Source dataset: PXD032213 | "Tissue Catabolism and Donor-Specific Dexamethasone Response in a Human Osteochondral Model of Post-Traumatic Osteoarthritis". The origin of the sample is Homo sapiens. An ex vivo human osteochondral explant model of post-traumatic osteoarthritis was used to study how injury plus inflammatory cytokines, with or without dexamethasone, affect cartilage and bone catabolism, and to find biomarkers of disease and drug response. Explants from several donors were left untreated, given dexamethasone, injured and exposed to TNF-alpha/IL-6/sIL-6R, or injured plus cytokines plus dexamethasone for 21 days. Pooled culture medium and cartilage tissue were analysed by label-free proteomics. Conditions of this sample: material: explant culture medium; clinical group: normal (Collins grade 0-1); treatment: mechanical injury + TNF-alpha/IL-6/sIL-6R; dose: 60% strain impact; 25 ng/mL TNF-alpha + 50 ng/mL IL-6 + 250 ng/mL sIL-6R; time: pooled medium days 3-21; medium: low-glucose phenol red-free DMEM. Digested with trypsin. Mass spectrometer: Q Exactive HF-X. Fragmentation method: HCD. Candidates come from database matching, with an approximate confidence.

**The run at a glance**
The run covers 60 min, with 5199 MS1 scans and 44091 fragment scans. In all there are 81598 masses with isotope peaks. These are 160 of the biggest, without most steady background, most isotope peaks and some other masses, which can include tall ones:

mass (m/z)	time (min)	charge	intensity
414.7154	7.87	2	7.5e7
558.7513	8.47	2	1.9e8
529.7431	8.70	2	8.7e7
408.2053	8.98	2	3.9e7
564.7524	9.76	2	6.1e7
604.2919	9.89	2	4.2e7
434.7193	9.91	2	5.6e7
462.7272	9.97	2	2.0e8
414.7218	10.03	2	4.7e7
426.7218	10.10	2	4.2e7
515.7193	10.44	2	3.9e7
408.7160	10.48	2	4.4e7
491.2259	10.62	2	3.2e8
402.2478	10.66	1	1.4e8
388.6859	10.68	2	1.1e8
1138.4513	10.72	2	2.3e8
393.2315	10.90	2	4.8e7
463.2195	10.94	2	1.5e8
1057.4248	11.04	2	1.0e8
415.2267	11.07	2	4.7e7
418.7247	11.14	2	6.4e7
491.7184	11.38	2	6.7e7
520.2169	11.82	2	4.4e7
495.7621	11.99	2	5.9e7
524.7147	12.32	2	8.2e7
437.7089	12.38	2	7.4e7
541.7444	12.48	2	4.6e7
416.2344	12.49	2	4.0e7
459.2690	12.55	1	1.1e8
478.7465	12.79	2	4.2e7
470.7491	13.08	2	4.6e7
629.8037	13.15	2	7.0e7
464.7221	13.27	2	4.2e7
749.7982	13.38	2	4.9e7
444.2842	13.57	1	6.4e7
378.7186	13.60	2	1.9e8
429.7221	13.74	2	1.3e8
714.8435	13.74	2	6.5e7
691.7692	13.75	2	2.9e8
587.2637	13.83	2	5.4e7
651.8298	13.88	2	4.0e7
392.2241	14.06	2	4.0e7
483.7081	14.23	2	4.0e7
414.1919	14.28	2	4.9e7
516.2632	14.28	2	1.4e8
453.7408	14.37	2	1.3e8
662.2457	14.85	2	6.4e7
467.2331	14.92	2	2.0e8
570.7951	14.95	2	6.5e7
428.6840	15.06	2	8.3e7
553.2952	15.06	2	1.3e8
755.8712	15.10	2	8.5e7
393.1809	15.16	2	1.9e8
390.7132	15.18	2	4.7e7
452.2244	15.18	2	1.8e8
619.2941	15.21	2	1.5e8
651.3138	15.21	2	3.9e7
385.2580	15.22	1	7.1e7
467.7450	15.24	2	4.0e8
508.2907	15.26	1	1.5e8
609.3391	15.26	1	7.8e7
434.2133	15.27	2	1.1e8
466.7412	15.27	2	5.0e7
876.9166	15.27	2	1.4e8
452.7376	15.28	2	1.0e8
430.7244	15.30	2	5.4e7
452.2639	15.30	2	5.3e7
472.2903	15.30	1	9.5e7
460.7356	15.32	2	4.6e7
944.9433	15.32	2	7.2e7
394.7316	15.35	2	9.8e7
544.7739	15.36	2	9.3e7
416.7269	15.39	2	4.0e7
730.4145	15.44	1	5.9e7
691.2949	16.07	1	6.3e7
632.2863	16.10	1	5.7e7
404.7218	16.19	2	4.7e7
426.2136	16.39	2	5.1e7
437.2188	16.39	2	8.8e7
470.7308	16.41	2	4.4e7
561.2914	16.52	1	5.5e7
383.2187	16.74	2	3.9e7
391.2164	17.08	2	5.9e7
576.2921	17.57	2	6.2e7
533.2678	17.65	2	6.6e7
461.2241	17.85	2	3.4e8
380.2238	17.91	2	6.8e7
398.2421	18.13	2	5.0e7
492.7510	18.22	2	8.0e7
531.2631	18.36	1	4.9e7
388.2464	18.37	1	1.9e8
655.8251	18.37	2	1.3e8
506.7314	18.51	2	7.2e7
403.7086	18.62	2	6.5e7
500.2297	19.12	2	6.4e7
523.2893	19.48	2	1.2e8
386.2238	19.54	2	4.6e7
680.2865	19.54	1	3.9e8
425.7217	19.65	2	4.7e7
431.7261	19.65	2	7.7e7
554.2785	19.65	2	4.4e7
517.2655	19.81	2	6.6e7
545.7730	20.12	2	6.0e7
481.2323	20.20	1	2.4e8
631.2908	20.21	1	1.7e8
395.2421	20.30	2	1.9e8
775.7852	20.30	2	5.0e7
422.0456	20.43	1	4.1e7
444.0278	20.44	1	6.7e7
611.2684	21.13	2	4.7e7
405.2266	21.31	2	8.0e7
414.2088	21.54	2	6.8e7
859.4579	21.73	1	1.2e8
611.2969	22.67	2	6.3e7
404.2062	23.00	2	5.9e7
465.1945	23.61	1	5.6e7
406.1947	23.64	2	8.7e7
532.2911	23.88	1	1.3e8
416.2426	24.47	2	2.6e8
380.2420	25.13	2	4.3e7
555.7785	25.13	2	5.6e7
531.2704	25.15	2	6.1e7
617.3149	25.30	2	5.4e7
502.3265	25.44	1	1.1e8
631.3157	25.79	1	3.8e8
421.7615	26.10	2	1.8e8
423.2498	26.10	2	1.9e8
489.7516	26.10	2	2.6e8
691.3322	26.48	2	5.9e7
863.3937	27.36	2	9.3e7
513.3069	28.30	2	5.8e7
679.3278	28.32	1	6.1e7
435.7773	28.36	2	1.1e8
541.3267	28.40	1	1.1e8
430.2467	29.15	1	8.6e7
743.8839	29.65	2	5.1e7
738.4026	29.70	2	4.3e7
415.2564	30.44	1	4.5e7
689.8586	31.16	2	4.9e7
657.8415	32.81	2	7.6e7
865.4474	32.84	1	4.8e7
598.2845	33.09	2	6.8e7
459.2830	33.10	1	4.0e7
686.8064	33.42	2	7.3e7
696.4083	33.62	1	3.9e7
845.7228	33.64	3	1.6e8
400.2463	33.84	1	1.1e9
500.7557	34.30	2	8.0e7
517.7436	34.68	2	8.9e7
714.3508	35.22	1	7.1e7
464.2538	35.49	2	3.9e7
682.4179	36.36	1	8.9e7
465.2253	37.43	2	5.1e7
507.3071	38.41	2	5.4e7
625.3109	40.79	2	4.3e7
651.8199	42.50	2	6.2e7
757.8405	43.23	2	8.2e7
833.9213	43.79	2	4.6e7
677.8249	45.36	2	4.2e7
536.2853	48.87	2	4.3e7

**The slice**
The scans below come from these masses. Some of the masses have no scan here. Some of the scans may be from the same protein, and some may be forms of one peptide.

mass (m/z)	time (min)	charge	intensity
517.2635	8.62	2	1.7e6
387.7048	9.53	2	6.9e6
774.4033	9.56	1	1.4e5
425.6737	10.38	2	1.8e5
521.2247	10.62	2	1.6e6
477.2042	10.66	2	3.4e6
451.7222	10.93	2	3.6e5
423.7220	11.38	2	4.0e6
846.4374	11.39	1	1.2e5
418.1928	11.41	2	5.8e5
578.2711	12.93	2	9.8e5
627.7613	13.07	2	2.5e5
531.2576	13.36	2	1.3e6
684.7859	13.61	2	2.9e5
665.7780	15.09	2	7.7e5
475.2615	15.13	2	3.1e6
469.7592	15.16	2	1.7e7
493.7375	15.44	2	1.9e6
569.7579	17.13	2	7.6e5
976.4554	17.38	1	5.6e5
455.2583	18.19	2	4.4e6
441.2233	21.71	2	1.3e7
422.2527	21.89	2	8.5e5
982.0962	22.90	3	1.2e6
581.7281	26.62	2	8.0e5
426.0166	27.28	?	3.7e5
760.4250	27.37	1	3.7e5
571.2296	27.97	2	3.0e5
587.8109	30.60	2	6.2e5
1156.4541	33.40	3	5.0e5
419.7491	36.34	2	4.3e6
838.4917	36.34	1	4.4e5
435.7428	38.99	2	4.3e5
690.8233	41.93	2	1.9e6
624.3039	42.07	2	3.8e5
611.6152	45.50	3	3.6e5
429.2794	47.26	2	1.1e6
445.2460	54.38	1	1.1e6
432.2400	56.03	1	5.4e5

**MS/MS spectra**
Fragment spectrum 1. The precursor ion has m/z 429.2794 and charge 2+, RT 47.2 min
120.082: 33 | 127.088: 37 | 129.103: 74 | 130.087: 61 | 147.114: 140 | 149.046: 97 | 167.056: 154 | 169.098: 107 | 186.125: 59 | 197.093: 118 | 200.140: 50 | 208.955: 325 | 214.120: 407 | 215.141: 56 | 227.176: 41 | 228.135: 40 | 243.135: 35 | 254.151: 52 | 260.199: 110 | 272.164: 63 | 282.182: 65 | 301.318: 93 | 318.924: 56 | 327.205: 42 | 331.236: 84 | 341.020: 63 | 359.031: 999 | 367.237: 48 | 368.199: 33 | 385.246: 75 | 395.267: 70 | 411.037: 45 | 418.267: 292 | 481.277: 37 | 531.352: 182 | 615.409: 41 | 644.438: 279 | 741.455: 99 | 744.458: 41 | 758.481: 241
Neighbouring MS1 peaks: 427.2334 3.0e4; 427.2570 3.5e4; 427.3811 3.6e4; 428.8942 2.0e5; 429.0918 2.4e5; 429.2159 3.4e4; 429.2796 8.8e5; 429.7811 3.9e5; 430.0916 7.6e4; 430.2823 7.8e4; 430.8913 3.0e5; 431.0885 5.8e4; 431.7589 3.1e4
Peptide call: VNLLSAIK
Match confidence: 99%
Source protein: Tumor necrosis factor (TNF, P01375)
What each peak is: {"y1-18": 129.10, "y1-17": 130.09, "y1": 147.11, "a2": 186.13, "b2-17": 197.09, "int. NL-28": 200.14, "b2": 214.12, "int. LL": 227.18, "int. NL": 228.14, "int. LSA-18": 254.15, "y2": 260.20, "int. LSA": 272.16, "b3": 327.21, "y3": 331.24, "int. LLSA": 385.25, "y4": 418.27, "y5": 531.35, "y6": 644.44, "y7-17": 741.46, "y7": 758.48}

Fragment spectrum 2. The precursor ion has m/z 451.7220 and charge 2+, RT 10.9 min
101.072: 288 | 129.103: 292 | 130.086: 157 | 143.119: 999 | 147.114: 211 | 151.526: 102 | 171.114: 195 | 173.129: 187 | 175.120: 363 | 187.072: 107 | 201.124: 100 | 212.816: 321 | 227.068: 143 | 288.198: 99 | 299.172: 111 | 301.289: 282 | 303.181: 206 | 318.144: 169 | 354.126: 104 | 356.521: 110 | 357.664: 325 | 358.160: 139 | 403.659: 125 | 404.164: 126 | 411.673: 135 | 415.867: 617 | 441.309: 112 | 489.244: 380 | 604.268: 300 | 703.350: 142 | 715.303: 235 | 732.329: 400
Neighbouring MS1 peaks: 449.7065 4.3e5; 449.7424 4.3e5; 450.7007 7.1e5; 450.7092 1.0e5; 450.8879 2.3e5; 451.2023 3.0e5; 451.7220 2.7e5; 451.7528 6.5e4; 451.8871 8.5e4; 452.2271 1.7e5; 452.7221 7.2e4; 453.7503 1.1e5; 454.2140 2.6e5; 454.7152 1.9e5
Peptide call: GIQDGEQR
Match confidence: 99%
Source protein: Complement C3 (C3, P01024)
What each peak is: {"Imm-Q": 101.07, "a2": 143.12, "b2": 171.11, "y1": 175.12, "int. GE": 187.07, "b3": 299.17, "y2": 303.18, "y6-18^2": 357.66, "y6-17^2": 358.16, "y4": 489.24, "y5": 604.27, "y6-17": 715.30, "y6": 732.33}

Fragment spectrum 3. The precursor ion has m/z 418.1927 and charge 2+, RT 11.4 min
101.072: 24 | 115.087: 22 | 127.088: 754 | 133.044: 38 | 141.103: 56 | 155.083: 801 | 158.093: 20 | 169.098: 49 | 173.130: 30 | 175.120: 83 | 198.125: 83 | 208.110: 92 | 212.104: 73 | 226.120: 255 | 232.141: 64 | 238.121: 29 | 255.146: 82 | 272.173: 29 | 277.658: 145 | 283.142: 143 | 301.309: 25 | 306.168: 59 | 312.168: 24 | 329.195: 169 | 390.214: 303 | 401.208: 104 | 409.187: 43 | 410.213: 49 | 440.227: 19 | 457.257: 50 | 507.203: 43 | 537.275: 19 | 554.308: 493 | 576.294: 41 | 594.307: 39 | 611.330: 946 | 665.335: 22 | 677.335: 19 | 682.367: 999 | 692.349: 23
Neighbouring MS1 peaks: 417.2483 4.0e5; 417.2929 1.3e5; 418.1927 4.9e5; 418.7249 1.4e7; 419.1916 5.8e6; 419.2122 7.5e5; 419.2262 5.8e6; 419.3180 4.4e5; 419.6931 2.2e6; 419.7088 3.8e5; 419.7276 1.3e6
Peptide call: QSLC(cam)DGR
Match confidence: 90%
Source protein: Laminin subunit alpha-4 (LAMA4, Q16363)
What each peak is: {"a1": 101.07, "Imm-C(cam)": 133.04, "y1-17": 158.09, "y1": 175.12, "y2": 232.14, "precursor-18^2": 409.19, "y4": 507.20}
Another precursor seems to contribute: GPAGPQGPR (2+), giving b2 155.08, b3 226.12, y2 272.17, b4 283.14, y3 329.20, y5 554.31, y6 611.33, y7 682.37

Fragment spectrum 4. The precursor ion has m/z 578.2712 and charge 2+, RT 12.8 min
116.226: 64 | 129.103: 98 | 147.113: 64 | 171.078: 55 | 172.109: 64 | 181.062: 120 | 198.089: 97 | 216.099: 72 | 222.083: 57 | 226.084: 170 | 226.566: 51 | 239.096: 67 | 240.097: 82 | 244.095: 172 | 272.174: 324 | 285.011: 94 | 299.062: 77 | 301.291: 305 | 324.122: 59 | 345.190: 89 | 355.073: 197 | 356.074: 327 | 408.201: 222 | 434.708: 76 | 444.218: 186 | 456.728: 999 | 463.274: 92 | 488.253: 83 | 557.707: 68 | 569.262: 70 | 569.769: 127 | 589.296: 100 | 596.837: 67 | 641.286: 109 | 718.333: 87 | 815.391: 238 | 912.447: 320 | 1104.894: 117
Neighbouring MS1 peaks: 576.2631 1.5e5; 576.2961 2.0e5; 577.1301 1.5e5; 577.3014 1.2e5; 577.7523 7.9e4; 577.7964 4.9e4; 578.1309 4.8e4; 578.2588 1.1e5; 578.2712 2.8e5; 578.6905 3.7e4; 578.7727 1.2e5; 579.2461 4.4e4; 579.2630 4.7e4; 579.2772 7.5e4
Peptide call: QDPPETSEPR
Match confidence: 99%
Source protein: Laminin subunit alpha-4 (LAMA4, Q16363)
What each peak is: {"a2": 216.10, "b2-18": 226.08, "b2": 244.10, "y2": 272.17, "b3-17": 324.12, "y7^2": 408.20, "y8^2": 456.73, "y4": 488.25, "precursor-18^2": 569.26, "y5": 589.30, "int. PPETSE": 641.29, "y6": 718.33, "y7": 815.39, "y8": 912.45}

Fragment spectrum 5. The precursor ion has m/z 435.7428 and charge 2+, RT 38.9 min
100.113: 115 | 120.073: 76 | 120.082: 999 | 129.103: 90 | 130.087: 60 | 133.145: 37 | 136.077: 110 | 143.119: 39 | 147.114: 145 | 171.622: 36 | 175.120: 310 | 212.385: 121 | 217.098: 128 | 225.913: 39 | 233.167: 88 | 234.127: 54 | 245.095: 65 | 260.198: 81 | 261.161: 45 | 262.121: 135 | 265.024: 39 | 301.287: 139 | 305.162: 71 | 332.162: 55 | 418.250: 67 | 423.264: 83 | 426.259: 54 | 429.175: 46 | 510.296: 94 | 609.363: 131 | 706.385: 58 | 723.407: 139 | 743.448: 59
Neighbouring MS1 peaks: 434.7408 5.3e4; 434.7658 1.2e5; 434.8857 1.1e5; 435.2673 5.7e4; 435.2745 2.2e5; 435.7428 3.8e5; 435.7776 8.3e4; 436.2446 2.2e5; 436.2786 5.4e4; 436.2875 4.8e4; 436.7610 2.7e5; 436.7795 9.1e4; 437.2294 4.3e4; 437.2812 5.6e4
Peptide call: FNVSYLK
Match confidence: 99%
Source protein: Galectin-10 (CLC, Q05315)
What each peak is: {"Imm-F": 120.08, "y1-18": 129.10, "y1-17": 130.09, "Imm-Y": 136.08, "y1": 147.11, "a2": 234.13, "b2-17": 245.10, "y2": 260.20, "b2": 262.12, "y3": 423.26, "y4": 510.30, "y5": 609.36, "y6-17": 706.39, "y6": 723.41}

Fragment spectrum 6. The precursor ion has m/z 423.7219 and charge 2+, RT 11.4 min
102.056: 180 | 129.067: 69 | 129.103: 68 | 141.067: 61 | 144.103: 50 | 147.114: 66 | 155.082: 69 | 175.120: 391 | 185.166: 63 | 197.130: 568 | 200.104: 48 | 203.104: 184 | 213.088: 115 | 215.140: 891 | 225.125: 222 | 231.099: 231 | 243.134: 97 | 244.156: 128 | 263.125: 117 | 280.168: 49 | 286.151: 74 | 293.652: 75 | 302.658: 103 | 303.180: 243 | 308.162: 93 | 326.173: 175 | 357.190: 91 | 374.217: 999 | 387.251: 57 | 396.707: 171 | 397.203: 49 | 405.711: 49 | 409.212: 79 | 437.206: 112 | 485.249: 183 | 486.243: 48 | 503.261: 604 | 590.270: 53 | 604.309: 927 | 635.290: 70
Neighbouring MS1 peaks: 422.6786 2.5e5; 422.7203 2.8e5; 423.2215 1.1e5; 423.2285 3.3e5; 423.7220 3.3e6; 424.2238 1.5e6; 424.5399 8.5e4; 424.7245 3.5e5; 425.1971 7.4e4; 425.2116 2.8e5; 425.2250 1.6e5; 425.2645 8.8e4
Peptide call: ELTEAQR
Match confidence: 99%
Source protein: Retinoic acid receptor responder protein 2 (RARRES2, Q99969)
What each peak is: {"a1": 102.06, "y1": 175.12, "int. AQ": 200.10, "int. TE-28": 203.10, "int. TE-18": 213.09, "a2": 215.14, "b2-18": 225.13, "int. TE": 231.10, "b2": 243.13, "y2-17": 286.15, "y5-18^2": 293.65, "y5^2": 302.66, "y2": 303.18, "b3-18": 326.17, "y3-17": 357.19, "y3": 374.22, "y4-18": 485.25, "y4": 503.26, "y5": 604.31}

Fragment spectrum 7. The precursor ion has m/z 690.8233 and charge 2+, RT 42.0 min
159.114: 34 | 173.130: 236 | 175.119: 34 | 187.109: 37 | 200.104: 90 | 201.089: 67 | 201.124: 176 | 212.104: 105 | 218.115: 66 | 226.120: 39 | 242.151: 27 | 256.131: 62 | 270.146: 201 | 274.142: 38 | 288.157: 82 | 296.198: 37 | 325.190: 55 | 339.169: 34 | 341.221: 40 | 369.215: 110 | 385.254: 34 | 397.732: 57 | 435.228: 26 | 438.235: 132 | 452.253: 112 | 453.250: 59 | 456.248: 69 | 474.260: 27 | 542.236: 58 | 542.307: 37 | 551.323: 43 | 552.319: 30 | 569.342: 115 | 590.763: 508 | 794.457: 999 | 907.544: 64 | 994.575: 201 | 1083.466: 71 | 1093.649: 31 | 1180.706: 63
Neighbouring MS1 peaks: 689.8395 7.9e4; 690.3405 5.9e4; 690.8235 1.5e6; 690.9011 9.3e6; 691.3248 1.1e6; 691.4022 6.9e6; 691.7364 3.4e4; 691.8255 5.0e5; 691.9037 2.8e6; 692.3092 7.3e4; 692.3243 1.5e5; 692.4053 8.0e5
Peptide call: SLPPDMYEC(cam)LR
Match confidence: 45%
Source protein: Lumican (LUM, P51884), if the peptide is right
What each peak is: {"a2": 173.13, "y1": 175.12, "b2": 201.12, "y8^2": 542.24, "y9^2": 590.76, "y8": 1083.47}

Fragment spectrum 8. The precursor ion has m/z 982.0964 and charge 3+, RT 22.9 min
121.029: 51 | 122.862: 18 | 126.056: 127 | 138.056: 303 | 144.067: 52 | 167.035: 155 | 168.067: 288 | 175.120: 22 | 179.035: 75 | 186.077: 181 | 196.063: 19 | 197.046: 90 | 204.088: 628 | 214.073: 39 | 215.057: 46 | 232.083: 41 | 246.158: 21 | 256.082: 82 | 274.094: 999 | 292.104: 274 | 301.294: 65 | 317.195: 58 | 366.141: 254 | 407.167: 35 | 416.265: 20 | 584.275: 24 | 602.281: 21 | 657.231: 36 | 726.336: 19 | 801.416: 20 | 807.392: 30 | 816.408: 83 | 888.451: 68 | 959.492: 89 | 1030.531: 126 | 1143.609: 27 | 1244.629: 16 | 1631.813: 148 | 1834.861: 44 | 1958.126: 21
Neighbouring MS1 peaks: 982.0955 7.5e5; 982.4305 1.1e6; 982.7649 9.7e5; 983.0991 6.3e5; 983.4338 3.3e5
Peptide call: GQDSTIAASEQQVAAR, carrying O-linked sugar of composition HexNAc2Hex2NeuAc2 (+1312.455 Da) at an undetermined site
Match confidence: 90%
Source protein: Versican core protein (VCAN, P13611)
What each peak is: {"ox HexNAc fragment": 138.06, "ox HexNAc fragment": 144.07, "ox HexNAc-2H2O": 168.07, "y1": 175.12, "ox HexNAc-H2O": 186.08, "ox HexNAc": 204.09, "y2": 246.16, "ox NeuAc-H2O": 274.09, "ox NeuAc": 292.10, "y3": 317.20, "ox HexHexNAc": 366.14, "y4": 416.27, "b6-18": 584.28, "b6": 602.28, "ox HexHexNAcNeuAc": 657.23, "b8-18": 726.34, "y7": 801.42, "Y0^2": 816.41, "y8": 888.45, "y9": 959.49, "y10": 1030.53, "y11": 1143.61, "Y0": 1631.81, "Y1": 1834.86}

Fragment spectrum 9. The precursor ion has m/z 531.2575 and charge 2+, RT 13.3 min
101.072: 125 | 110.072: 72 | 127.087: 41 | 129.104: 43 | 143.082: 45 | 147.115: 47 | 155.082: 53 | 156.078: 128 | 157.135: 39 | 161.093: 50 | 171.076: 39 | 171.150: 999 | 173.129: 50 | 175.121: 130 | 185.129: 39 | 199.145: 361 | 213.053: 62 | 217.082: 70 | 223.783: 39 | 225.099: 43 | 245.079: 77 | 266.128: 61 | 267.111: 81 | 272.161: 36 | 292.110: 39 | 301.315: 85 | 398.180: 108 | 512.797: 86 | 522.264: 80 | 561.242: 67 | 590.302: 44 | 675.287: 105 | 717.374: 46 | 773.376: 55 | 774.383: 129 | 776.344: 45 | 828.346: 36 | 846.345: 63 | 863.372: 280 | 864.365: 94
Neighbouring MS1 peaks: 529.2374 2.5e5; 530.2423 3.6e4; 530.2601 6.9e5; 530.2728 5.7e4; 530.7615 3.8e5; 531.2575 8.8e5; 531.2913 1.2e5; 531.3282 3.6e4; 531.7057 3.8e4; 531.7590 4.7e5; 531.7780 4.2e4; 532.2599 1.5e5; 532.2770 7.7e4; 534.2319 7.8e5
Peptide call: VVSTNYNQH
Match confidence: 99%
Source protein: Neutrophil gelatinase-associated lipocalin (LCN2, P80188)
What each peak is: {"Imm-Q": 101.07, "Imm-H": 110.07, "y1": 156.08, "a2": 171.15, "b2": 199.15, "y2-18": 266.13, "y2-17": 267.11, "y3": 398.18, "y4": 561.24, "y5": 675.29, "y6": 776.34, "y7-17": 846.35, "y7": 863.37}

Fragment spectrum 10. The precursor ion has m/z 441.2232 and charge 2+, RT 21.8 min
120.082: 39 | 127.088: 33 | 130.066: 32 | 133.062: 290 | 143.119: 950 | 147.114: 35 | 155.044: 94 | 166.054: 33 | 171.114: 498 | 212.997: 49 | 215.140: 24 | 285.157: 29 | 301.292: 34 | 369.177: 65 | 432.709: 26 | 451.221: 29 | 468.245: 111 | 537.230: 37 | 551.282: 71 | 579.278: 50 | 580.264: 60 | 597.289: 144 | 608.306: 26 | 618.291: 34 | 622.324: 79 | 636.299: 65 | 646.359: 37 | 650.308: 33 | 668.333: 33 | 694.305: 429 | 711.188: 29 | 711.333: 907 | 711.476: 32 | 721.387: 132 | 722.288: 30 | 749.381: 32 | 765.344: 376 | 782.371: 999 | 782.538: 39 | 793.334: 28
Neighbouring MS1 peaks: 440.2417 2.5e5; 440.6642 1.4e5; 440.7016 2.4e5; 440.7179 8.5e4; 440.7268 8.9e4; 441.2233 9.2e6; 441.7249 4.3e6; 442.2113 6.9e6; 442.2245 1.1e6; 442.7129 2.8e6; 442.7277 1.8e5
Peptide call: not identified

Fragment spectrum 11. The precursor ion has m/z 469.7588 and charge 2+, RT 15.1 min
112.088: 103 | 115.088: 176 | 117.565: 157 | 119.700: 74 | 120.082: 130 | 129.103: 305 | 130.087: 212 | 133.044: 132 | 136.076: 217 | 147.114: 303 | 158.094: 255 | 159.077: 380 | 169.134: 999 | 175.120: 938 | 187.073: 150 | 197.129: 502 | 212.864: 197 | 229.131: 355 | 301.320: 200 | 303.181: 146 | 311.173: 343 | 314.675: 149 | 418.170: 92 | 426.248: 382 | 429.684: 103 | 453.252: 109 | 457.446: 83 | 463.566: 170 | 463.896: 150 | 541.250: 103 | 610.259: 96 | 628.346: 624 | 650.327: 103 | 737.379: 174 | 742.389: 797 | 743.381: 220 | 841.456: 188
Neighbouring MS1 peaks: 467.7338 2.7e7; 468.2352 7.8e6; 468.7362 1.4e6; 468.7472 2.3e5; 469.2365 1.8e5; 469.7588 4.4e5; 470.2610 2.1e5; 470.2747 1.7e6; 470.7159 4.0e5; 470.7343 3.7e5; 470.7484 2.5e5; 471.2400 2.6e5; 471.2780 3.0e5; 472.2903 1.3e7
Peptide call: PVNPVEQR
Match confidence: 98%
Source protein: Complement C1r subcomponent (C1R, P00736)
What each peak is: {"Imm-R-17": 112.09, "y1-17": 158.09, "a2": 169.13, "y1": 175.12, "b2": 197.13, "y2": 303.18, "b3": 311.17, "y5^2": 314.68, "y5": 628.35, "y6": 742.39, "y7": 841.46}

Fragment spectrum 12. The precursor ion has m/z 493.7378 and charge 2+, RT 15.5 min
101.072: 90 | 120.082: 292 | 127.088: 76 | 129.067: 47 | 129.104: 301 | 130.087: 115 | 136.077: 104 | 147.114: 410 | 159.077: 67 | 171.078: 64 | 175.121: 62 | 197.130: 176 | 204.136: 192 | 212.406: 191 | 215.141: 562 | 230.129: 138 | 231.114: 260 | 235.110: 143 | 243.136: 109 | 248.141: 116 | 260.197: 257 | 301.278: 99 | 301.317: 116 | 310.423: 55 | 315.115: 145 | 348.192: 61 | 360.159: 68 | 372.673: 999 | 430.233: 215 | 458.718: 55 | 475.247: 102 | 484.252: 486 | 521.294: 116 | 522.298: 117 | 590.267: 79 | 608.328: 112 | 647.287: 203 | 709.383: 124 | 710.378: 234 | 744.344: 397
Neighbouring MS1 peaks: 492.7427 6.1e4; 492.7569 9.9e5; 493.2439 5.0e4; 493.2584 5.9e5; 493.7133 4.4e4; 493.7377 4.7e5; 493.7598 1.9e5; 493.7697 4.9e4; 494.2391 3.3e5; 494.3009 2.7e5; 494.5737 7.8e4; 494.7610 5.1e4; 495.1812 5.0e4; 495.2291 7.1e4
Peptide call: ELPGC(cam)PEGK
Match confidence: 99%
Source protein: SPARC-related modular calcium-binding protein 1 (SMOC1, Q9H4F8)
What each peak is: {"y1-18": 129.10, "y1-17": 130.09, "y1": 147.11, "y2": 204.14, "a2": 215.14, "b2": 243.14, "int. PGC(cam)": 315.12, "y7^2": 372.67, "y4": 430.23, "y5": 590.27, "y6": 647.29, "y7": 744.34}

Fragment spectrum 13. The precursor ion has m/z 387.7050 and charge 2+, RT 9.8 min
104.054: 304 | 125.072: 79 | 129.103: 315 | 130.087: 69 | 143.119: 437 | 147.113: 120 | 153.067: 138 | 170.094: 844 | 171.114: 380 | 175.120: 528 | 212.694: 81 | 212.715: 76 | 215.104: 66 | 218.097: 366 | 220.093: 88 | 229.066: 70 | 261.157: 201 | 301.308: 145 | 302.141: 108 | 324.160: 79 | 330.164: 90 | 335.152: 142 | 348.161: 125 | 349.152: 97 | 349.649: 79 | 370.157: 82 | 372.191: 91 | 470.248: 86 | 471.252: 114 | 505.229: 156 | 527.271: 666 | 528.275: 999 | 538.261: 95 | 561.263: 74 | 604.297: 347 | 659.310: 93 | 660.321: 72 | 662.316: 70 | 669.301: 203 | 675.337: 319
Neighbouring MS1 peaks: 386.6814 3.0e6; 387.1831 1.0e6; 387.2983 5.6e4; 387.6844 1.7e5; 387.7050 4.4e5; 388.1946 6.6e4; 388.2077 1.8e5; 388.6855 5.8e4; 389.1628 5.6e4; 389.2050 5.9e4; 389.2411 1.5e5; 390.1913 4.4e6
Peptide call: VAVDENK
Match confidence: 99%
Source protein: Augurin (ECRG4, Q9H1Z8)
What each peak is: {"y1-18": 129.10, "y1-17": 130.09, "a2": 143.12, "y1": 147.11, "b2": 171.11, "y2": 261.16, "y3-18": 372.19, "y4": 505.23, "y5": 604.30, "y6": 675.34}

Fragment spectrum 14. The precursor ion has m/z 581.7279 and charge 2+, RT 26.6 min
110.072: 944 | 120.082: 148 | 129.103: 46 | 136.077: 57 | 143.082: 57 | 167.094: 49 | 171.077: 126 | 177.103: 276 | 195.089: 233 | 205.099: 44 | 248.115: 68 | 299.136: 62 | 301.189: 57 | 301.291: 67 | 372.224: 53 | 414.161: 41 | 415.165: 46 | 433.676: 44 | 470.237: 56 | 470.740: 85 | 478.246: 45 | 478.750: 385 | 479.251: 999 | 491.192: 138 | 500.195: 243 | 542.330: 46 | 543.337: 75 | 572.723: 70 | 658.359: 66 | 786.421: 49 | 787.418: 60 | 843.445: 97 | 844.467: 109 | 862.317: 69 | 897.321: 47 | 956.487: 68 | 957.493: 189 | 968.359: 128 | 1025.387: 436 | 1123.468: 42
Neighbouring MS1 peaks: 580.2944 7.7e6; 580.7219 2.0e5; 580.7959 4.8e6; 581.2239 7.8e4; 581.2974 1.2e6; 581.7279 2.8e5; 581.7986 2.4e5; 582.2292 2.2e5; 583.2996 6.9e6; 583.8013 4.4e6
Peptide call: HGASVNYDDY + a sodium ion in place of a proton (+21.982 Da) (site open)
Match confidence: 35%
Source protein: Augurin (ECRG4, Q9H1Z8), if the peptide is right
What each peak is: {"Imm-H": 110.07, "Imm-Y": 136.08, "a2": 167.09, "b2": 195.09, "b3-18": 248.12, "b8-17^2": 414.16, "b9^2": 491.19, "precursor-18^2": 572.72, "y7": 897.32, "y8": 968.36, "y9": 1025.39}

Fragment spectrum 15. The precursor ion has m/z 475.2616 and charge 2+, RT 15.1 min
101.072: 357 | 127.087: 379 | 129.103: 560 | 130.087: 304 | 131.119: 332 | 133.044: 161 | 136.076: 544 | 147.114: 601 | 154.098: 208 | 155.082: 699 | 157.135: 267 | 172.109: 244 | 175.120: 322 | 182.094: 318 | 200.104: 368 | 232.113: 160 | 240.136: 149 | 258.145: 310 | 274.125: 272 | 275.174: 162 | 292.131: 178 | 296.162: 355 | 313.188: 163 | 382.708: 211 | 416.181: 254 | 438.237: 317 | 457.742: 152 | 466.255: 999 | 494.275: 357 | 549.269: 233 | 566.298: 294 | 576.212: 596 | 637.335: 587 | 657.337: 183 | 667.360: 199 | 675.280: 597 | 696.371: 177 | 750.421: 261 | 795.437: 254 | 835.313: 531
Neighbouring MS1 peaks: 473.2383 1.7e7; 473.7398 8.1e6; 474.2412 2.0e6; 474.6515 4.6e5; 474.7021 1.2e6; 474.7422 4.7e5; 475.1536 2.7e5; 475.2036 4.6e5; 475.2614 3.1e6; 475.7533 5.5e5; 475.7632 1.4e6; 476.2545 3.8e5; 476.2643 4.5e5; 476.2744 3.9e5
Peptide call: QALAQYQK
Match confidence: 99%
Source protein: Complement C3 (C3, P01024)
What each peak is: {"a1": 101.07, "y1-18": 129.10, "y1-17": 130.09, "Imm-Y": 136.08, "y1": 147.11, "a2": 172.11, "b2-18": 182.09, "b2": 200.10, "y2-17": 258.15, "y2": 275.17, "int. QY": 292.13, "b3-17": 296.16, "b3": 313.19, "y3": 438.24, "precursor-18^2": 466.26, "b5-18": 494.28, "y4-17": 549.27, "y4": 566.30, "y5": 637.34, "b6-18": 657.34, "y6": 750.42}

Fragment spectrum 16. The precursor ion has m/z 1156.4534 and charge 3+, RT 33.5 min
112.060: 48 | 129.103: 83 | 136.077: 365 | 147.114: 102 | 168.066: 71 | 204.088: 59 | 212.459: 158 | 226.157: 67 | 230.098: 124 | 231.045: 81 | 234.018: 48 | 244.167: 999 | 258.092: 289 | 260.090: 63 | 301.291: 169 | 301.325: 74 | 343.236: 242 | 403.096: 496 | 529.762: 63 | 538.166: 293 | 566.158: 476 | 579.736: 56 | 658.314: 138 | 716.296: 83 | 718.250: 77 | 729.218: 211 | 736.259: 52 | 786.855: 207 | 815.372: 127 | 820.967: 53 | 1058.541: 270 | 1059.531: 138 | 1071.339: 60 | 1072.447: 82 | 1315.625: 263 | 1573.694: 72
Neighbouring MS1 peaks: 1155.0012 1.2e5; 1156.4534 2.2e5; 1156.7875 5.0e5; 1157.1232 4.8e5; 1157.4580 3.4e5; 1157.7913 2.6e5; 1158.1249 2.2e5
Peptide call: C(pyrocam)SDGYYGDSTAGTSSDC(cam)QPC(cam)PC(cam)PGGSSC(cam)AVVPK
Match confidence: 40%
Source protein: Laminin subunit gamma-1 (LAMC1, P11047), if the peptide is right
What each peak is: {"y1-18": 129.10, "Imm-Y": 136.08, "y1": 147.11, "y2-18": 226.16, "int. PC(cam)-28": 230.10, "b2": 231.05, "y2": 244.17, "int. PC(cam)": 258.09, "int. SDG": 260.09, "y3": 343.24, "b4": 403.10, "a5": 538.17, "b5": 566.16, "y13^2": 658.31, "b6": 729.22, "y15^2": 786.86, "y11": 1058.54, "b10-18": 1071.34, "y13": 1315.63}

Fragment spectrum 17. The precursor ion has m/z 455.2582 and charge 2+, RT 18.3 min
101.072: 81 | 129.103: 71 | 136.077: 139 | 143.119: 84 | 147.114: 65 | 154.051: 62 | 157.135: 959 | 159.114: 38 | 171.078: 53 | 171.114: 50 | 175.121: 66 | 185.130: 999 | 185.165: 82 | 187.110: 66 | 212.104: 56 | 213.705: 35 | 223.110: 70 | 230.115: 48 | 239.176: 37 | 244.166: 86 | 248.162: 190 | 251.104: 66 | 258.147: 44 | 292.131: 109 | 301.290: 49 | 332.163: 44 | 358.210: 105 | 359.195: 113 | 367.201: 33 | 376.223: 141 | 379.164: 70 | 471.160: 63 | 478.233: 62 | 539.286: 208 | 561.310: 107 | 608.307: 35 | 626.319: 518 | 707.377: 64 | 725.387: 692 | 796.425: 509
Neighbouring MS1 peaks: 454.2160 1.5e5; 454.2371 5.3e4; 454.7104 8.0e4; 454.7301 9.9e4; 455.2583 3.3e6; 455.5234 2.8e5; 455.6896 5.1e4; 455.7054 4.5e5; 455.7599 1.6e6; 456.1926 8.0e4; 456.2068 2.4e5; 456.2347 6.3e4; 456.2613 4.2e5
Peptide call: IAVSYQTK
Match confidence: 99%
Source protein: Tumor necrosis factor (TNF, P01375)
What each peak is: {"Imm-Q": 101.07, "y1-18": 129.10, "Imm-Y": 136.08, "int. AV-28": 143.12, "y1": 147.11, "a2": 157.14, "int. VS-28": 159.11, "int. AV": 171.11, "b2": 185.13, "int. VS": 187.11, "int. QT-18": 212.10, "int. SY-28": 223.11, "int. QT": 230.12, "y2": 248.16, "int. SY": 251.10, "int. AVS": 258.15, "int. YQ": 292.13, "y3-18": 358.21, "y3-17": 359.20, "y3": 376.22, "int. SYQ": 379.16, "int. VSYQ": 478.23, "y4": 539.29, "y5-18": 608.31, "y5": 626.32, "y6-18": 707.38, "y6": 725.39, "y7": 796.43}

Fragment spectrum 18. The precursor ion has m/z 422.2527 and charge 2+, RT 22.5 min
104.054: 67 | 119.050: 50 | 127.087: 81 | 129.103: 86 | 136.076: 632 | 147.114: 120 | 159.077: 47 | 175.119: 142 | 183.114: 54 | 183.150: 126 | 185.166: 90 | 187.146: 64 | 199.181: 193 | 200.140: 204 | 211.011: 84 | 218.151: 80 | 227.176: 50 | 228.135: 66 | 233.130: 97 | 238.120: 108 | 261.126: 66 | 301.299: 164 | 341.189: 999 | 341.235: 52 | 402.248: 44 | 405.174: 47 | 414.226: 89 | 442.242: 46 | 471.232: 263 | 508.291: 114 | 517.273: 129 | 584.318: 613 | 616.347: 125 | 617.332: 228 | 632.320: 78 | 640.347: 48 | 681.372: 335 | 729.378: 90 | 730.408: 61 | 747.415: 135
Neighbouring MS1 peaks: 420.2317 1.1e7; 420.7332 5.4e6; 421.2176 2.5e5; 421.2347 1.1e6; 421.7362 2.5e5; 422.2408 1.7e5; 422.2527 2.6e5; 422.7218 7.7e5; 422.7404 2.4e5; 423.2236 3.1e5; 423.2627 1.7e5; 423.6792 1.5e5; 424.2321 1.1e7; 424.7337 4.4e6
Peptide call: LLLNN(deam)GAK
Match confidence: 30%
Also possible: LLLENNK (prob. 30%); LLLN(deam)NGAK (prob. 5%)
Source protein: Aldo-keto reductase family 1 member B1 (AKR1B1, P15121), if the peptide is right
What each peak is under the best match: {"y1-18": 129.10, "y1": 147.11, "a2": 199.18, "y2-18": 200.14, "y2": 218.15, "b2": 227.18, "y6": 617.33, "y7": 730.41}

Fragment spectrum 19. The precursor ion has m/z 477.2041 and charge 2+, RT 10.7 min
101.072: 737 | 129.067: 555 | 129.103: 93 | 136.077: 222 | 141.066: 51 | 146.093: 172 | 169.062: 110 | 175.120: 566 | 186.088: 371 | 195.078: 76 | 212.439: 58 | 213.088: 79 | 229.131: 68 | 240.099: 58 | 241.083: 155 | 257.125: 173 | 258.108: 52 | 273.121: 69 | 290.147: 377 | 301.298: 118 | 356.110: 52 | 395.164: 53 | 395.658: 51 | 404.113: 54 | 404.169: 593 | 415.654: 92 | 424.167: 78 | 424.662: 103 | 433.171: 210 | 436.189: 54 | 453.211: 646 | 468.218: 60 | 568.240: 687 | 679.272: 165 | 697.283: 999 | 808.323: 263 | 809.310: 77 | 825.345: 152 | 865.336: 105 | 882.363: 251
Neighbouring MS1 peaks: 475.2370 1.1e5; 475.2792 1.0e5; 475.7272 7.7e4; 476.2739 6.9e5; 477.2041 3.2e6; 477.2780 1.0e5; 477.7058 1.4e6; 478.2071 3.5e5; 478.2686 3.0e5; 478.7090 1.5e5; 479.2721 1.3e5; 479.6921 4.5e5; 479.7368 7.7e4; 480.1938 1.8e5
Peptide call: AGQEDYDR
Match confidence: 99%
Source protein: Transforming protein RhoA (RHOA, P61586) (or a close relative)
What each peak is: {"a2": 101.07, "b2": 129.07, "Imm-Y": 136.08, "y1": 175.12, "int. GQ": 186.09, "a3": 229.13, "b3-17": 240.10, "b3": 257.13, "int. QE": 258.11, "y2-17": 273.12, "y2": 290.15, "y6-18^2": 404.17, "y7-17^2": 433.17, "y3-17": 436.19, "y3": 453.21, "y4": 568.24, "y5-18": 679.27, "y5": 697.28, "y6-17": 808.32, "y6": 825.35, "y7-17": 865.34, "y7": 882.36}

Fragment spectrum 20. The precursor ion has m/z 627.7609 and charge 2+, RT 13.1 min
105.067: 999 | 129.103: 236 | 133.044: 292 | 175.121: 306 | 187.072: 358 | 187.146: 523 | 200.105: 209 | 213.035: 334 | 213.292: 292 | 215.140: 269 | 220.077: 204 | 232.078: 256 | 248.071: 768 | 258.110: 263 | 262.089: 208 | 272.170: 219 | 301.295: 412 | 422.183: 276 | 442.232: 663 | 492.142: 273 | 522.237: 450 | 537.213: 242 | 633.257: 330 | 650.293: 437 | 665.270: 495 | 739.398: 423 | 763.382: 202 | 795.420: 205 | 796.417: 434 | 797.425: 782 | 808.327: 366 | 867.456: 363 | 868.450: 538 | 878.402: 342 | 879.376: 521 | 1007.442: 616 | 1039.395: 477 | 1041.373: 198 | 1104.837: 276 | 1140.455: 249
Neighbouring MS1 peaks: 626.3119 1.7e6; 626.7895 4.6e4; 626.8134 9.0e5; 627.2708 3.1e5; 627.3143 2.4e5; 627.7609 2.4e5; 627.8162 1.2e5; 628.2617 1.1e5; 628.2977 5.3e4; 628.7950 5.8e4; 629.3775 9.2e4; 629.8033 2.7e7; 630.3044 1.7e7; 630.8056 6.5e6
Peptide call: SC(cam)EDIQC(cam)TGGK
Match confidence: 99%
Source protein: Follistatin (FST, P19883)
What each peak is: {"y1-18": 129.10, "Imm-C(cam)": 133.04, "a2": 220.08, "b2": 248.07, "b4": 492.14, "y5": 522.24, "y6": 650.29, "y7": 763.38, "y8": 878.40, "y9": 1007.44}

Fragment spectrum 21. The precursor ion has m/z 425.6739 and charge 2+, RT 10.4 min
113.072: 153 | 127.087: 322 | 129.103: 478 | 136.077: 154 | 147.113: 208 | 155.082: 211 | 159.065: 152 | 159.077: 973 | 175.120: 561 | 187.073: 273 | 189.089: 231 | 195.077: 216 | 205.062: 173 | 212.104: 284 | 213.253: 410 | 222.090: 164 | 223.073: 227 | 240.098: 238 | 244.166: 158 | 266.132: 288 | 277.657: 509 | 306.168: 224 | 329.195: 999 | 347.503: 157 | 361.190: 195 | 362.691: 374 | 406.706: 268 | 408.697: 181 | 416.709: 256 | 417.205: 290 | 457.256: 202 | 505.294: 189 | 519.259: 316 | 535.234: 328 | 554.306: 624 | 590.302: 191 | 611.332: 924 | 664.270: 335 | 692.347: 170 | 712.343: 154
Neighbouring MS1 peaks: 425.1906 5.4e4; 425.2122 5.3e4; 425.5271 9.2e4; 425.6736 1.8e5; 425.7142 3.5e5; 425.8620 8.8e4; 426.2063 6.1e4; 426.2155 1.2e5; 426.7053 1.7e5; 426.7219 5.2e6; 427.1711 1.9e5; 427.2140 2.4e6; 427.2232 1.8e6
Peptide call: DAEDMNR
Match confidence: 85%
Source protein: Laminin subunit alpha-4 (LAMA4, Q16363)
What each peak is: {"a2": 159.08, "y1": 175.12, "b2": 187.07, "y4": 535.23, "y5": 664.27}

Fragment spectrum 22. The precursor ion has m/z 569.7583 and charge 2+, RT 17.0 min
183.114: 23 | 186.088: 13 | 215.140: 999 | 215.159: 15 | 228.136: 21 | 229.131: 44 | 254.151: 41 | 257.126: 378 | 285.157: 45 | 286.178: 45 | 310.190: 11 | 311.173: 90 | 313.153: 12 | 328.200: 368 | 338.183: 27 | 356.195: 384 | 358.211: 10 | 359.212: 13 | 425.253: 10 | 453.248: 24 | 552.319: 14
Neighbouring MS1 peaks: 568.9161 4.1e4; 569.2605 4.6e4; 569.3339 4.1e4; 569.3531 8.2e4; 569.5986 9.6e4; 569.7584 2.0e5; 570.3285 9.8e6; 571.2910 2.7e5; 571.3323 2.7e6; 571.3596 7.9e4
Peptide call: (pyro)-QDPPETSEPR
Match confidence: 60%
Source protein: Laminin subunit alpha-4 (LAMA4, Q16363), if the peptide is right
What each peak is: no ion series assigned

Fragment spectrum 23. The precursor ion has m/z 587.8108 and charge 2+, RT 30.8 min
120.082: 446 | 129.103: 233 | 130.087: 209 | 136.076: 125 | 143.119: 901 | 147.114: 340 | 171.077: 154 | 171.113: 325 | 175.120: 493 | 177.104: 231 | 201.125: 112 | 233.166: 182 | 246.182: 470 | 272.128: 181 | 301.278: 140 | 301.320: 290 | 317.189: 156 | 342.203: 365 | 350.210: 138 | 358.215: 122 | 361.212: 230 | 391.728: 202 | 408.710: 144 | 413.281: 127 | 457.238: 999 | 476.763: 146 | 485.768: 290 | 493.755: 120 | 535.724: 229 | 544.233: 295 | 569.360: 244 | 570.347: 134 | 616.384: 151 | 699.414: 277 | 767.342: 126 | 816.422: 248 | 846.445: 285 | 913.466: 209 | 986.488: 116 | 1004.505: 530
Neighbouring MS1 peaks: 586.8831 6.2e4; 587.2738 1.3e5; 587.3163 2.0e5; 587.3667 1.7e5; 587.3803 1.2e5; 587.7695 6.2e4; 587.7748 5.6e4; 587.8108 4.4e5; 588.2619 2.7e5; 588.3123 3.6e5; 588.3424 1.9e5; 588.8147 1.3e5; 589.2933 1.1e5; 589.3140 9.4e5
Peptide call: GLGTDDNTLIR
Match confidence: 90%
Source protein: Annexin A4 (ANXA4, P09525)
What each peak is: {"a2": 143.12, "b2": 171.11, "y1": 175.12, "y9-18^2": 493.76, "y5": 616.38, "y7": 846.45, "y9-18": 986.49, "y9": 1004.51}

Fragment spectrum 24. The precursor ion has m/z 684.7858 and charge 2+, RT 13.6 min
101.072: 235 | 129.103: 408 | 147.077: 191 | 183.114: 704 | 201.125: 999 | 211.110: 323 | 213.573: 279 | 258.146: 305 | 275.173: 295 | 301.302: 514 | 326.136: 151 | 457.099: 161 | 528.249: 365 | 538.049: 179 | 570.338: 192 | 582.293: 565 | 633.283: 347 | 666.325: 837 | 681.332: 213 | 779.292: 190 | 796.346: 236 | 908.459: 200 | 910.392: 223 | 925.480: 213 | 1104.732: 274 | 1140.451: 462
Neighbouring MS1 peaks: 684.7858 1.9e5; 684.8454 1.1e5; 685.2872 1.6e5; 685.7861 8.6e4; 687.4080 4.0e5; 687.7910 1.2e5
Peptide call: EVDDNYNEDQK
Match confidence: 99%
Source protein: Protein NDNF (NDNF, Q8TB73)
What each peak is: {"Imm-Q": 101.07, "y1-18": 129.10, "a2": 201.13, "b2-18": 211.11, "y2-17": 258.15, "y2": 275.17, "b3-18": 326.14, "y5": 633.28, "y6": 796.35, "y7": 910.39, "y9": 1140.45}

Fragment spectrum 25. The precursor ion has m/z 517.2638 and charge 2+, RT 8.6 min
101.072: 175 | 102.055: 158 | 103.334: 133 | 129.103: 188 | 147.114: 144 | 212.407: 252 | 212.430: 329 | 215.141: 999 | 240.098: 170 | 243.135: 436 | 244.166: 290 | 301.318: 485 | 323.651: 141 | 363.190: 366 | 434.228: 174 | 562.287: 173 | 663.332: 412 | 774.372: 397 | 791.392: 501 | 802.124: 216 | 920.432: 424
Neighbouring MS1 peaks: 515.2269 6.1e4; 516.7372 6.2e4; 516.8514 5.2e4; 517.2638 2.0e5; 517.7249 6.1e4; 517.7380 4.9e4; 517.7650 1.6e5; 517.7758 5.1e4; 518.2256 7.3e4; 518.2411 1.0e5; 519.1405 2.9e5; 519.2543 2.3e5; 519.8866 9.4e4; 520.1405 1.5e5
Peptide call: IEQTQASEK
Match confidence: 99%
Source protein: Laminin subunit alpha-4 (LAMA4, Q16363)
What each peak is: {"Imm-Q": 101.07, "Imm-E": 102.06, "y1-18": 129.10, "y1": 147.11, "a2": 215.14, "b2": 243.14, "y3": 363.19, "y4": 434.23, "y5": 562.29, "y6": 663.33, "y7-17": 774.37, "y7": 791.39, "y8": 920.43}

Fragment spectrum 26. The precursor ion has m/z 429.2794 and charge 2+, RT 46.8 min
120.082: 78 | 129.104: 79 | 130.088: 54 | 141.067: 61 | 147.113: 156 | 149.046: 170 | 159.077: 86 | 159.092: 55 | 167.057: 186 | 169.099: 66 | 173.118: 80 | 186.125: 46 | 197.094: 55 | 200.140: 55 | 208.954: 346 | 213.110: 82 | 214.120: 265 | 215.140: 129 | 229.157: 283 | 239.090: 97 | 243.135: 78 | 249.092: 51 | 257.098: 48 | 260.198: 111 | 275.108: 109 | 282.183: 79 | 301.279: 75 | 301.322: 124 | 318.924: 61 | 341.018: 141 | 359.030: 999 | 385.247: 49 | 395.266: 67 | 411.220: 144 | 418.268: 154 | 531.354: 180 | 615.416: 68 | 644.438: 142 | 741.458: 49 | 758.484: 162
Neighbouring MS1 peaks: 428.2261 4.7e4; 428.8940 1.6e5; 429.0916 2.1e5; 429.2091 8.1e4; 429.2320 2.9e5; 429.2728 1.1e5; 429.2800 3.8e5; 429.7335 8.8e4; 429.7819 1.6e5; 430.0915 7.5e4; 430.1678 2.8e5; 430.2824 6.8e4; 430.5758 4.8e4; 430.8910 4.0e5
The same precursor as scan 1 and at about the same time. Shared peaks include that scan's b2, y1, y2, y4, y5, y6 and y7.
Peptide call: VNLLSAIK
Match confidence: 99%
Source protein: Tumor necrosis factor (TNF, P01375)
What each peak is: {"y1-18": 129.10, "y1-17": 130.09, "y1": 147.11, "a2": 186.13, "b2-17": 197.09, "b2": 214.12, "y2": 260.20, "int. LLSA": 385.25, "y4": 418.27, "y5": 531.35, "y6": 644.44, "y7-17": 741.46, "y7": 758.48}

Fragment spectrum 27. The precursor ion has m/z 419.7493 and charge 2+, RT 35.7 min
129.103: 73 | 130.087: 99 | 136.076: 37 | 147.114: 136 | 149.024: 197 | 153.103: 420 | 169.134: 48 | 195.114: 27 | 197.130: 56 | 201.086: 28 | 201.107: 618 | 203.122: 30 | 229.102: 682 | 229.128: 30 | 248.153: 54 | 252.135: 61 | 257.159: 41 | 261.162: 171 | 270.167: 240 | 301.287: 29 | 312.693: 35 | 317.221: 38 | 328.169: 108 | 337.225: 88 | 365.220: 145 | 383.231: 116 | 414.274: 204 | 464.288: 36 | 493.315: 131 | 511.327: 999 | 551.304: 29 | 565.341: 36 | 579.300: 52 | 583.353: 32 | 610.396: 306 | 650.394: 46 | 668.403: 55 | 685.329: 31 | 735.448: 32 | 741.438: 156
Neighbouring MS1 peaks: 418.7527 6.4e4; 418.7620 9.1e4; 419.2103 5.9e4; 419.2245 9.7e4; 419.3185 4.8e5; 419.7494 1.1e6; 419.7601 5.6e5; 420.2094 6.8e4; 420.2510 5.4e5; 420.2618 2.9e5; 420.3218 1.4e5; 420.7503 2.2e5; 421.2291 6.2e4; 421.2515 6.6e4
Peptide call: PMVPPGIK
Match confidence: 99%
Source protein: Lumican (LUM, P51884)
What each peak is: {"y1-18": 129.10, "y1-17": 130.09, "y1": 147.11, "int. VP-28": 169.13, "int. PP": 195.11, "int. VP": 197.13, "a2": 201.11, "b2": 229.10, "int. PPG": 252.14, "y3": 317.22, "b3": 328.17, "int. PPGI": 365.22, "y4": 414.27, "y5": 511.33, "a6": 551.30, "b6": 579.30, "y6": 610.40, "y7": 741.44}

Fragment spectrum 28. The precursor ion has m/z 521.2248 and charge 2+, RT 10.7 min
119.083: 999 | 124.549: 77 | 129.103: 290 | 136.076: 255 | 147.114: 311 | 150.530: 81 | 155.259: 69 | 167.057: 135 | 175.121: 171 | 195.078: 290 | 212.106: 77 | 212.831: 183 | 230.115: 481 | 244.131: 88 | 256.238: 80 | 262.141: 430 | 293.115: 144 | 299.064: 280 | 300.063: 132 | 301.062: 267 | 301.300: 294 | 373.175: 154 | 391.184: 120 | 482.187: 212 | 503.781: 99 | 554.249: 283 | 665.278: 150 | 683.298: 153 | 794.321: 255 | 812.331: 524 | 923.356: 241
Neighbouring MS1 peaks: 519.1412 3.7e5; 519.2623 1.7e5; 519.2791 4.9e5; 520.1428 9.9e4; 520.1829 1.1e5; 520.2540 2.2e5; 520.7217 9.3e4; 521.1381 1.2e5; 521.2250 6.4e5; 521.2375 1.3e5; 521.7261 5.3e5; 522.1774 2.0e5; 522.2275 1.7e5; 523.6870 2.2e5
Peptide call: TQEEYEDK
Match confidence: 99%
Source protein: Versican core protein (VCAN, P13611)
What each peak is: {"y1-18": 129.10, "Imm-Y": 136.08, "y1": 147.11, "b2-18": 212.11, "b2": 230.12, "y2-18": 244.13, "y2": 262.14, "int. EY": 293.12, "y3-18": 373.18, "y3": 391.18, "y4": 554.25, "y5-18": 665.28, "y5": 683.30, "y6-18": 794.32, "y6": 812.33}

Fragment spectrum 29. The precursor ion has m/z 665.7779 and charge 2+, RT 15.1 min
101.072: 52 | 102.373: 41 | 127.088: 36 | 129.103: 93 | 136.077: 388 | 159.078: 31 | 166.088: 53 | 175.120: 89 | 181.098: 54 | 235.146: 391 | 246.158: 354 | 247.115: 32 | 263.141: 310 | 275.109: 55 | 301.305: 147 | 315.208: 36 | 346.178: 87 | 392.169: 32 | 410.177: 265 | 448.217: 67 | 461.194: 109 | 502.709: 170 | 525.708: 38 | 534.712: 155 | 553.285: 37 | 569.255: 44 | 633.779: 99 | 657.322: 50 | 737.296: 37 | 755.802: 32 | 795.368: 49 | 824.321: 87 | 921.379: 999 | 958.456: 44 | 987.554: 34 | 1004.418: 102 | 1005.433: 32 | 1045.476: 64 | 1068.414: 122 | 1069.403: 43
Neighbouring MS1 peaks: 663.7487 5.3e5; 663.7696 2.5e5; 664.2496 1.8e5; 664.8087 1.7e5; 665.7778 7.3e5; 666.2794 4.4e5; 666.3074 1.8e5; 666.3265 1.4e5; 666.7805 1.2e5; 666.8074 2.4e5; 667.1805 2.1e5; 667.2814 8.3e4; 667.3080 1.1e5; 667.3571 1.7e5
Peptide call: YVM(ox)PSC(cam)ESDAR
Match confidence: 99%
Source protein: SPARC-related modular calcium-binding protein 1 (SMOC1, Q9H4F8)
What each peak is: {"Imm-Y": 136.08, "y1": 175.12, "a2": 235.15, "y2": 246.16, "int. VM(ox)": 247.12, "b2": 263.14, "b3-64": 346.18, "b3-18": 392.17, "b3": 410.18, "y4": 448.22, "y8^2": 461.19, "y9-64^2": 502.71, "y9-18^2": 525.71, "y9^2": 534.71, "precursor-64^2": 633.78, "y6": 737.30, "y7": 824.32, "y8": 921.38, "y9-64": 1004.42, "y9": 1068.41}

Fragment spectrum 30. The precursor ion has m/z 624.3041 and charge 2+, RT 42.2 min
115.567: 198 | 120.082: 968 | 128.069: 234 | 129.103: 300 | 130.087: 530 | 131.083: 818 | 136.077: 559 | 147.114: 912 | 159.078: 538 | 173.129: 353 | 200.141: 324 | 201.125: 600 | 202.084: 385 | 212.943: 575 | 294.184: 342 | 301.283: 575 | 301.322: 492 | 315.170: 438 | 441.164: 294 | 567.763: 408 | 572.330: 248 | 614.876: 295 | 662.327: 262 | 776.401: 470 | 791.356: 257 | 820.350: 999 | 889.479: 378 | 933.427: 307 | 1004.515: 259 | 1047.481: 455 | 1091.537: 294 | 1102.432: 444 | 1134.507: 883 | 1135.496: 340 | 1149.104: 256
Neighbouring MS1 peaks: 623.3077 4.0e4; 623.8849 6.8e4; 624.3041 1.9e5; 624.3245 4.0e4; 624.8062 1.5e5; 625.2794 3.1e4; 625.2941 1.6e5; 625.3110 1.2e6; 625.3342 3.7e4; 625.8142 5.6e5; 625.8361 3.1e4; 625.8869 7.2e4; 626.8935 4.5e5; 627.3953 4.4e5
Peptide call: ISNIPDEYFK with a sodium ion in place of a proton (+21.982 Da) (unlocalised)
Match confidence: 90%
Source protein: Lumican (LUM, P51884)
What each peak is: {"Imm-F": 120.08, "y1-18": 129.10, "y1-17": 130.09, "Imm-Y": 136.08, "y1": 147.11, "a2": 173.13, "b2": 201.13, "int. SN": 202.08, "y2": 294.18, "b3": 315.17, "y9^2": 567.76, "b6": 662.33, "b7": 791.36, "y6": 820.35, "y7": 933.43, "y8": 1047.48, "y9": 1134.51}

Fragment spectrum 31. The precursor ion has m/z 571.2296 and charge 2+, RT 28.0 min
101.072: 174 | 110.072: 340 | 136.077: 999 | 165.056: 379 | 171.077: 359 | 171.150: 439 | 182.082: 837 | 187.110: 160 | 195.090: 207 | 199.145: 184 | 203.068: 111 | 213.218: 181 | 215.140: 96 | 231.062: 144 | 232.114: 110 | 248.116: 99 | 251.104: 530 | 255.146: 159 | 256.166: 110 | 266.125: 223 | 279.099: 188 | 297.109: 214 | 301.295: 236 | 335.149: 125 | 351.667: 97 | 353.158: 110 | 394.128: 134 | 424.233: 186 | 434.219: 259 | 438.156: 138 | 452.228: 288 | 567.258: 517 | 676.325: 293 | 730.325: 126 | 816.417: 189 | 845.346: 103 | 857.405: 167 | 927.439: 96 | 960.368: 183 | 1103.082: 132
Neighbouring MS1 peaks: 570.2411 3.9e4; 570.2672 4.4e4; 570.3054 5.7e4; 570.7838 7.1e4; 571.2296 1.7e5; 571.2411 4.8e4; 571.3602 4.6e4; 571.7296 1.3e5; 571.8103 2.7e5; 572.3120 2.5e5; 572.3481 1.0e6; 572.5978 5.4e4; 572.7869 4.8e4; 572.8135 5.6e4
Peptide call: HGASVN(deam)YDDY
Match confidence: 99%
Source protein: Augurin (ECRG4, Q9H1Z8)
What each peak is: {"Imm-H": 110.07, "Imm-Y": 136.08, "y1": 182.08, "int. SV": 187.11, "b2": 195.09, "int. DD-28": 203.07, "int. DD": 231.06, "b3-18": 248.12, "b3": 266.13, "y2-18": 279.10, "y2": 297.11, "b4-18": 335.15, "b4": 353.16, "y3-18": 394.13, "a5": 424.23, "b5-18": 434.22, "b5": 452.23, "b6": 567.26, "b7": 730.33, "b8": 845.35, "b9": 960.37}

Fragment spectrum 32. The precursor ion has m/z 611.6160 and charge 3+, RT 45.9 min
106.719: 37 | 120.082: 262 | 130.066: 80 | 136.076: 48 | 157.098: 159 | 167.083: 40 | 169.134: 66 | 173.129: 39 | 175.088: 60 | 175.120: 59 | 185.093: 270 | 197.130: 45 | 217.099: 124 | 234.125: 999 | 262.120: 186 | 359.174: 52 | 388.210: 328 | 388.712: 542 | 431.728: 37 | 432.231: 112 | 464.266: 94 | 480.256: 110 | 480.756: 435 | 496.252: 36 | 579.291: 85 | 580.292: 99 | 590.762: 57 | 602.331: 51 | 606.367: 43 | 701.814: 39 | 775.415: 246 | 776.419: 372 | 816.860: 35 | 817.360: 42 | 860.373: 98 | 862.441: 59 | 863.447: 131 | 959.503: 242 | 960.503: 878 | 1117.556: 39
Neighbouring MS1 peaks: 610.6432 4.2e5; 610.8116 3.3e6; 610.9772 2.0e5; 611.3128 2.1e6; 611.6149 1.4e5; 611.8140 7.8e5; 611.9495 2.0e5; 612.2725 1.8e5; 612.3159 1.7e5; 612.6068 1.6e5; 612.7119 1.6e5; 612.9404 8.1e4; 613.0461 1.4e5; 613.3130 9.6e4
Peptide call: unidentified

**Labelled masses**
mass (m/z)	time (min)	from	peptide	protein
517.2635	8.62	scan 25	IEQTQASEK	LAMA4
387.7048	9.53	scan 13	VAVDENK	ECRG4
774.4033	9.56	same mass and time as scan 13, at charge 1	VAVDENK	ECRG4
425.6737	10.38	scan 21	DAEDMNR	LAMA4
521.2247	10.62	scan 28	TQEEYEDK	VCAN
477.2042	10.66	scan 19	AGQEDYDR	RHOA (or a close relative)
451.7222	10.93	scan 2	GIQDGEQR	C3
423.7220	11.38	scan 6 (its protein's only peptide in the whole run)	ELTEAQR	RARRES2 (rests on one peptide)
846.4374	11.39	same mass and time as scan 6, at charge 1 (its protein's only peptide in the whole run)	ELTEAQR	RARRES2 (rests on one peptide)
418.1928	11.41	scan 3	QSLC(cam)DGR	LAMA4
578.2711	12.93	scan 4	QDPPETSEPR	LAMA4
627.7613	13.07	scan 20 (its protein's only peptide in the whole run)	SC(cam)EDIQC(cam)TGGK	FST (rests on one peptide)
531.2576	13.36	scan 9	VVSTNYNQH	LCN2
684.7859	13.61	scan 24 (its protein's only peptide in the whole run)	EVDDNYNEDQK	NDNF (rests on one peptide)
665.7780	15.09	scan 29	YVM(ox)PSC(cam)ESDAR	SMOC1
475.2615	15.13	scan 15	QALAQYQK	C3
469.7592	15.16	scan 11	PVNPVEQR	C1R
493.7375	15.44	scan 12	ELPGC(cam)PEGK	SMOC1
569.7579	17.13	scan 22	(pyro)-QDPPETSEPR (uncertain)	LAMA4, if the peptide is right
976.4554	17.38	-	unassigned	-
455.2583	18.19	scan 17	IAVSYQTK	TNF
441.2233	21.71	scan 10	unassigned	-
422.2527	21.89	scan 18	LLLNN(deam)GAK (only a guess)	AKR1B1, if the peptide is right
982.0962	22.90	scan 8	GQDSTIAASEQQVAAR plus O-linked sugar of composition HexNAc2Hex2NeuAc2 (+1312.455 Da), site not determined	VCAN
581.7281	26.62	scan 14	HGASVNYDDY + a sodium ion in place of a proton (+21.982 Da) (site open) (only a guess)	ECRG4, if the peptide is right
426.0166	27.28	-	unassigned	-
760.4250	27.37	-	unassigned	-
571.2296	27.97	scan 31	HGASVN(deam)YDDY	ECRG4
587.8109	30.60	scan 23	GLGTDDNTLIR	ANXA4
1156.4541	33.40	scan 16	C(pyrocam)SDGYYGDSTAGTSSDC(cam)QPC(cam)PC(cam)PGGSSC(cam)AVVPK (only a guess)	LAMC1, if the peptide is right
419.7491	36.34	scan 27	PMVPPGIK	LUM
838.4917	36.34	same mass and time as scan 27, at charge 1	PMVPPGIK	LUM
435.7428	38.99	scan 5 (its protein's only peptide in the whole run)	FNVSYLK	CLC (rests on one peptide)
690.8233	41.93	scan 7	SLPPDMYEC(cam)LR (only a guess)	LUM, if the peptide is right
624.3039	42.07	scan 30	ISNIPDEYFK + a sodium ion in place of a proton (+21.982 Da) (site open)	LUM
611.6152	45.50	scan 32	unassigned	-
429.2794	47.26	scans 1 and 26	VNLLSAIK	TNF
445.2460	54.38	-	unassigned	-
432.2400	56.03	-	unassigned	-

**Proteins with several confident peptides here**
- Scans 1, 17 and 26: 2 peptides of Tumor necrosis factor (TNF, P01375). These scans cover residues 159-174 of its 233 residues.
- Scans 2 and 15: 2 peptides of Complement C3 (C3, P01024). These scans cover residues 274-281 and 1277-1284 of its 1663 residues.
- Scans 3, 4, 21 and 25: 4 peptides of Laminin subunit alpha-4 (LAMA4, Q16363). These scans cover residues 45-54, 501-507, 1343-1351 and 1724-1730 of its 1823 residues. Scan 22 may belong here too.
- Scans 8 and 28: 2 peptides of Versican core protein (VCAN, P13611). These scans cover residues 2747-2754 and 3021-3036 of its 3396 residues.
- Scans 12 and 29: 2 peptides of SPARC-related modular calcium-binding protein 1 (SMOC1, Q9H4F8). These scans cover residues 287-297 and 311-319 of its 434 residues.
- Scans 13 and 31: 2 peptides of Augurin (ECRG4, Q9H1Z8). These scans cover residues 51-57 and 139-148 of its 148 residues. Scan 14 may belong here too.
- Scans 27 and 30: 2 peptides of Lumican (LUM, P51884). These scans cover residues 62-69 and 217-226 of its 338 residues. Scan 7 may belong here too.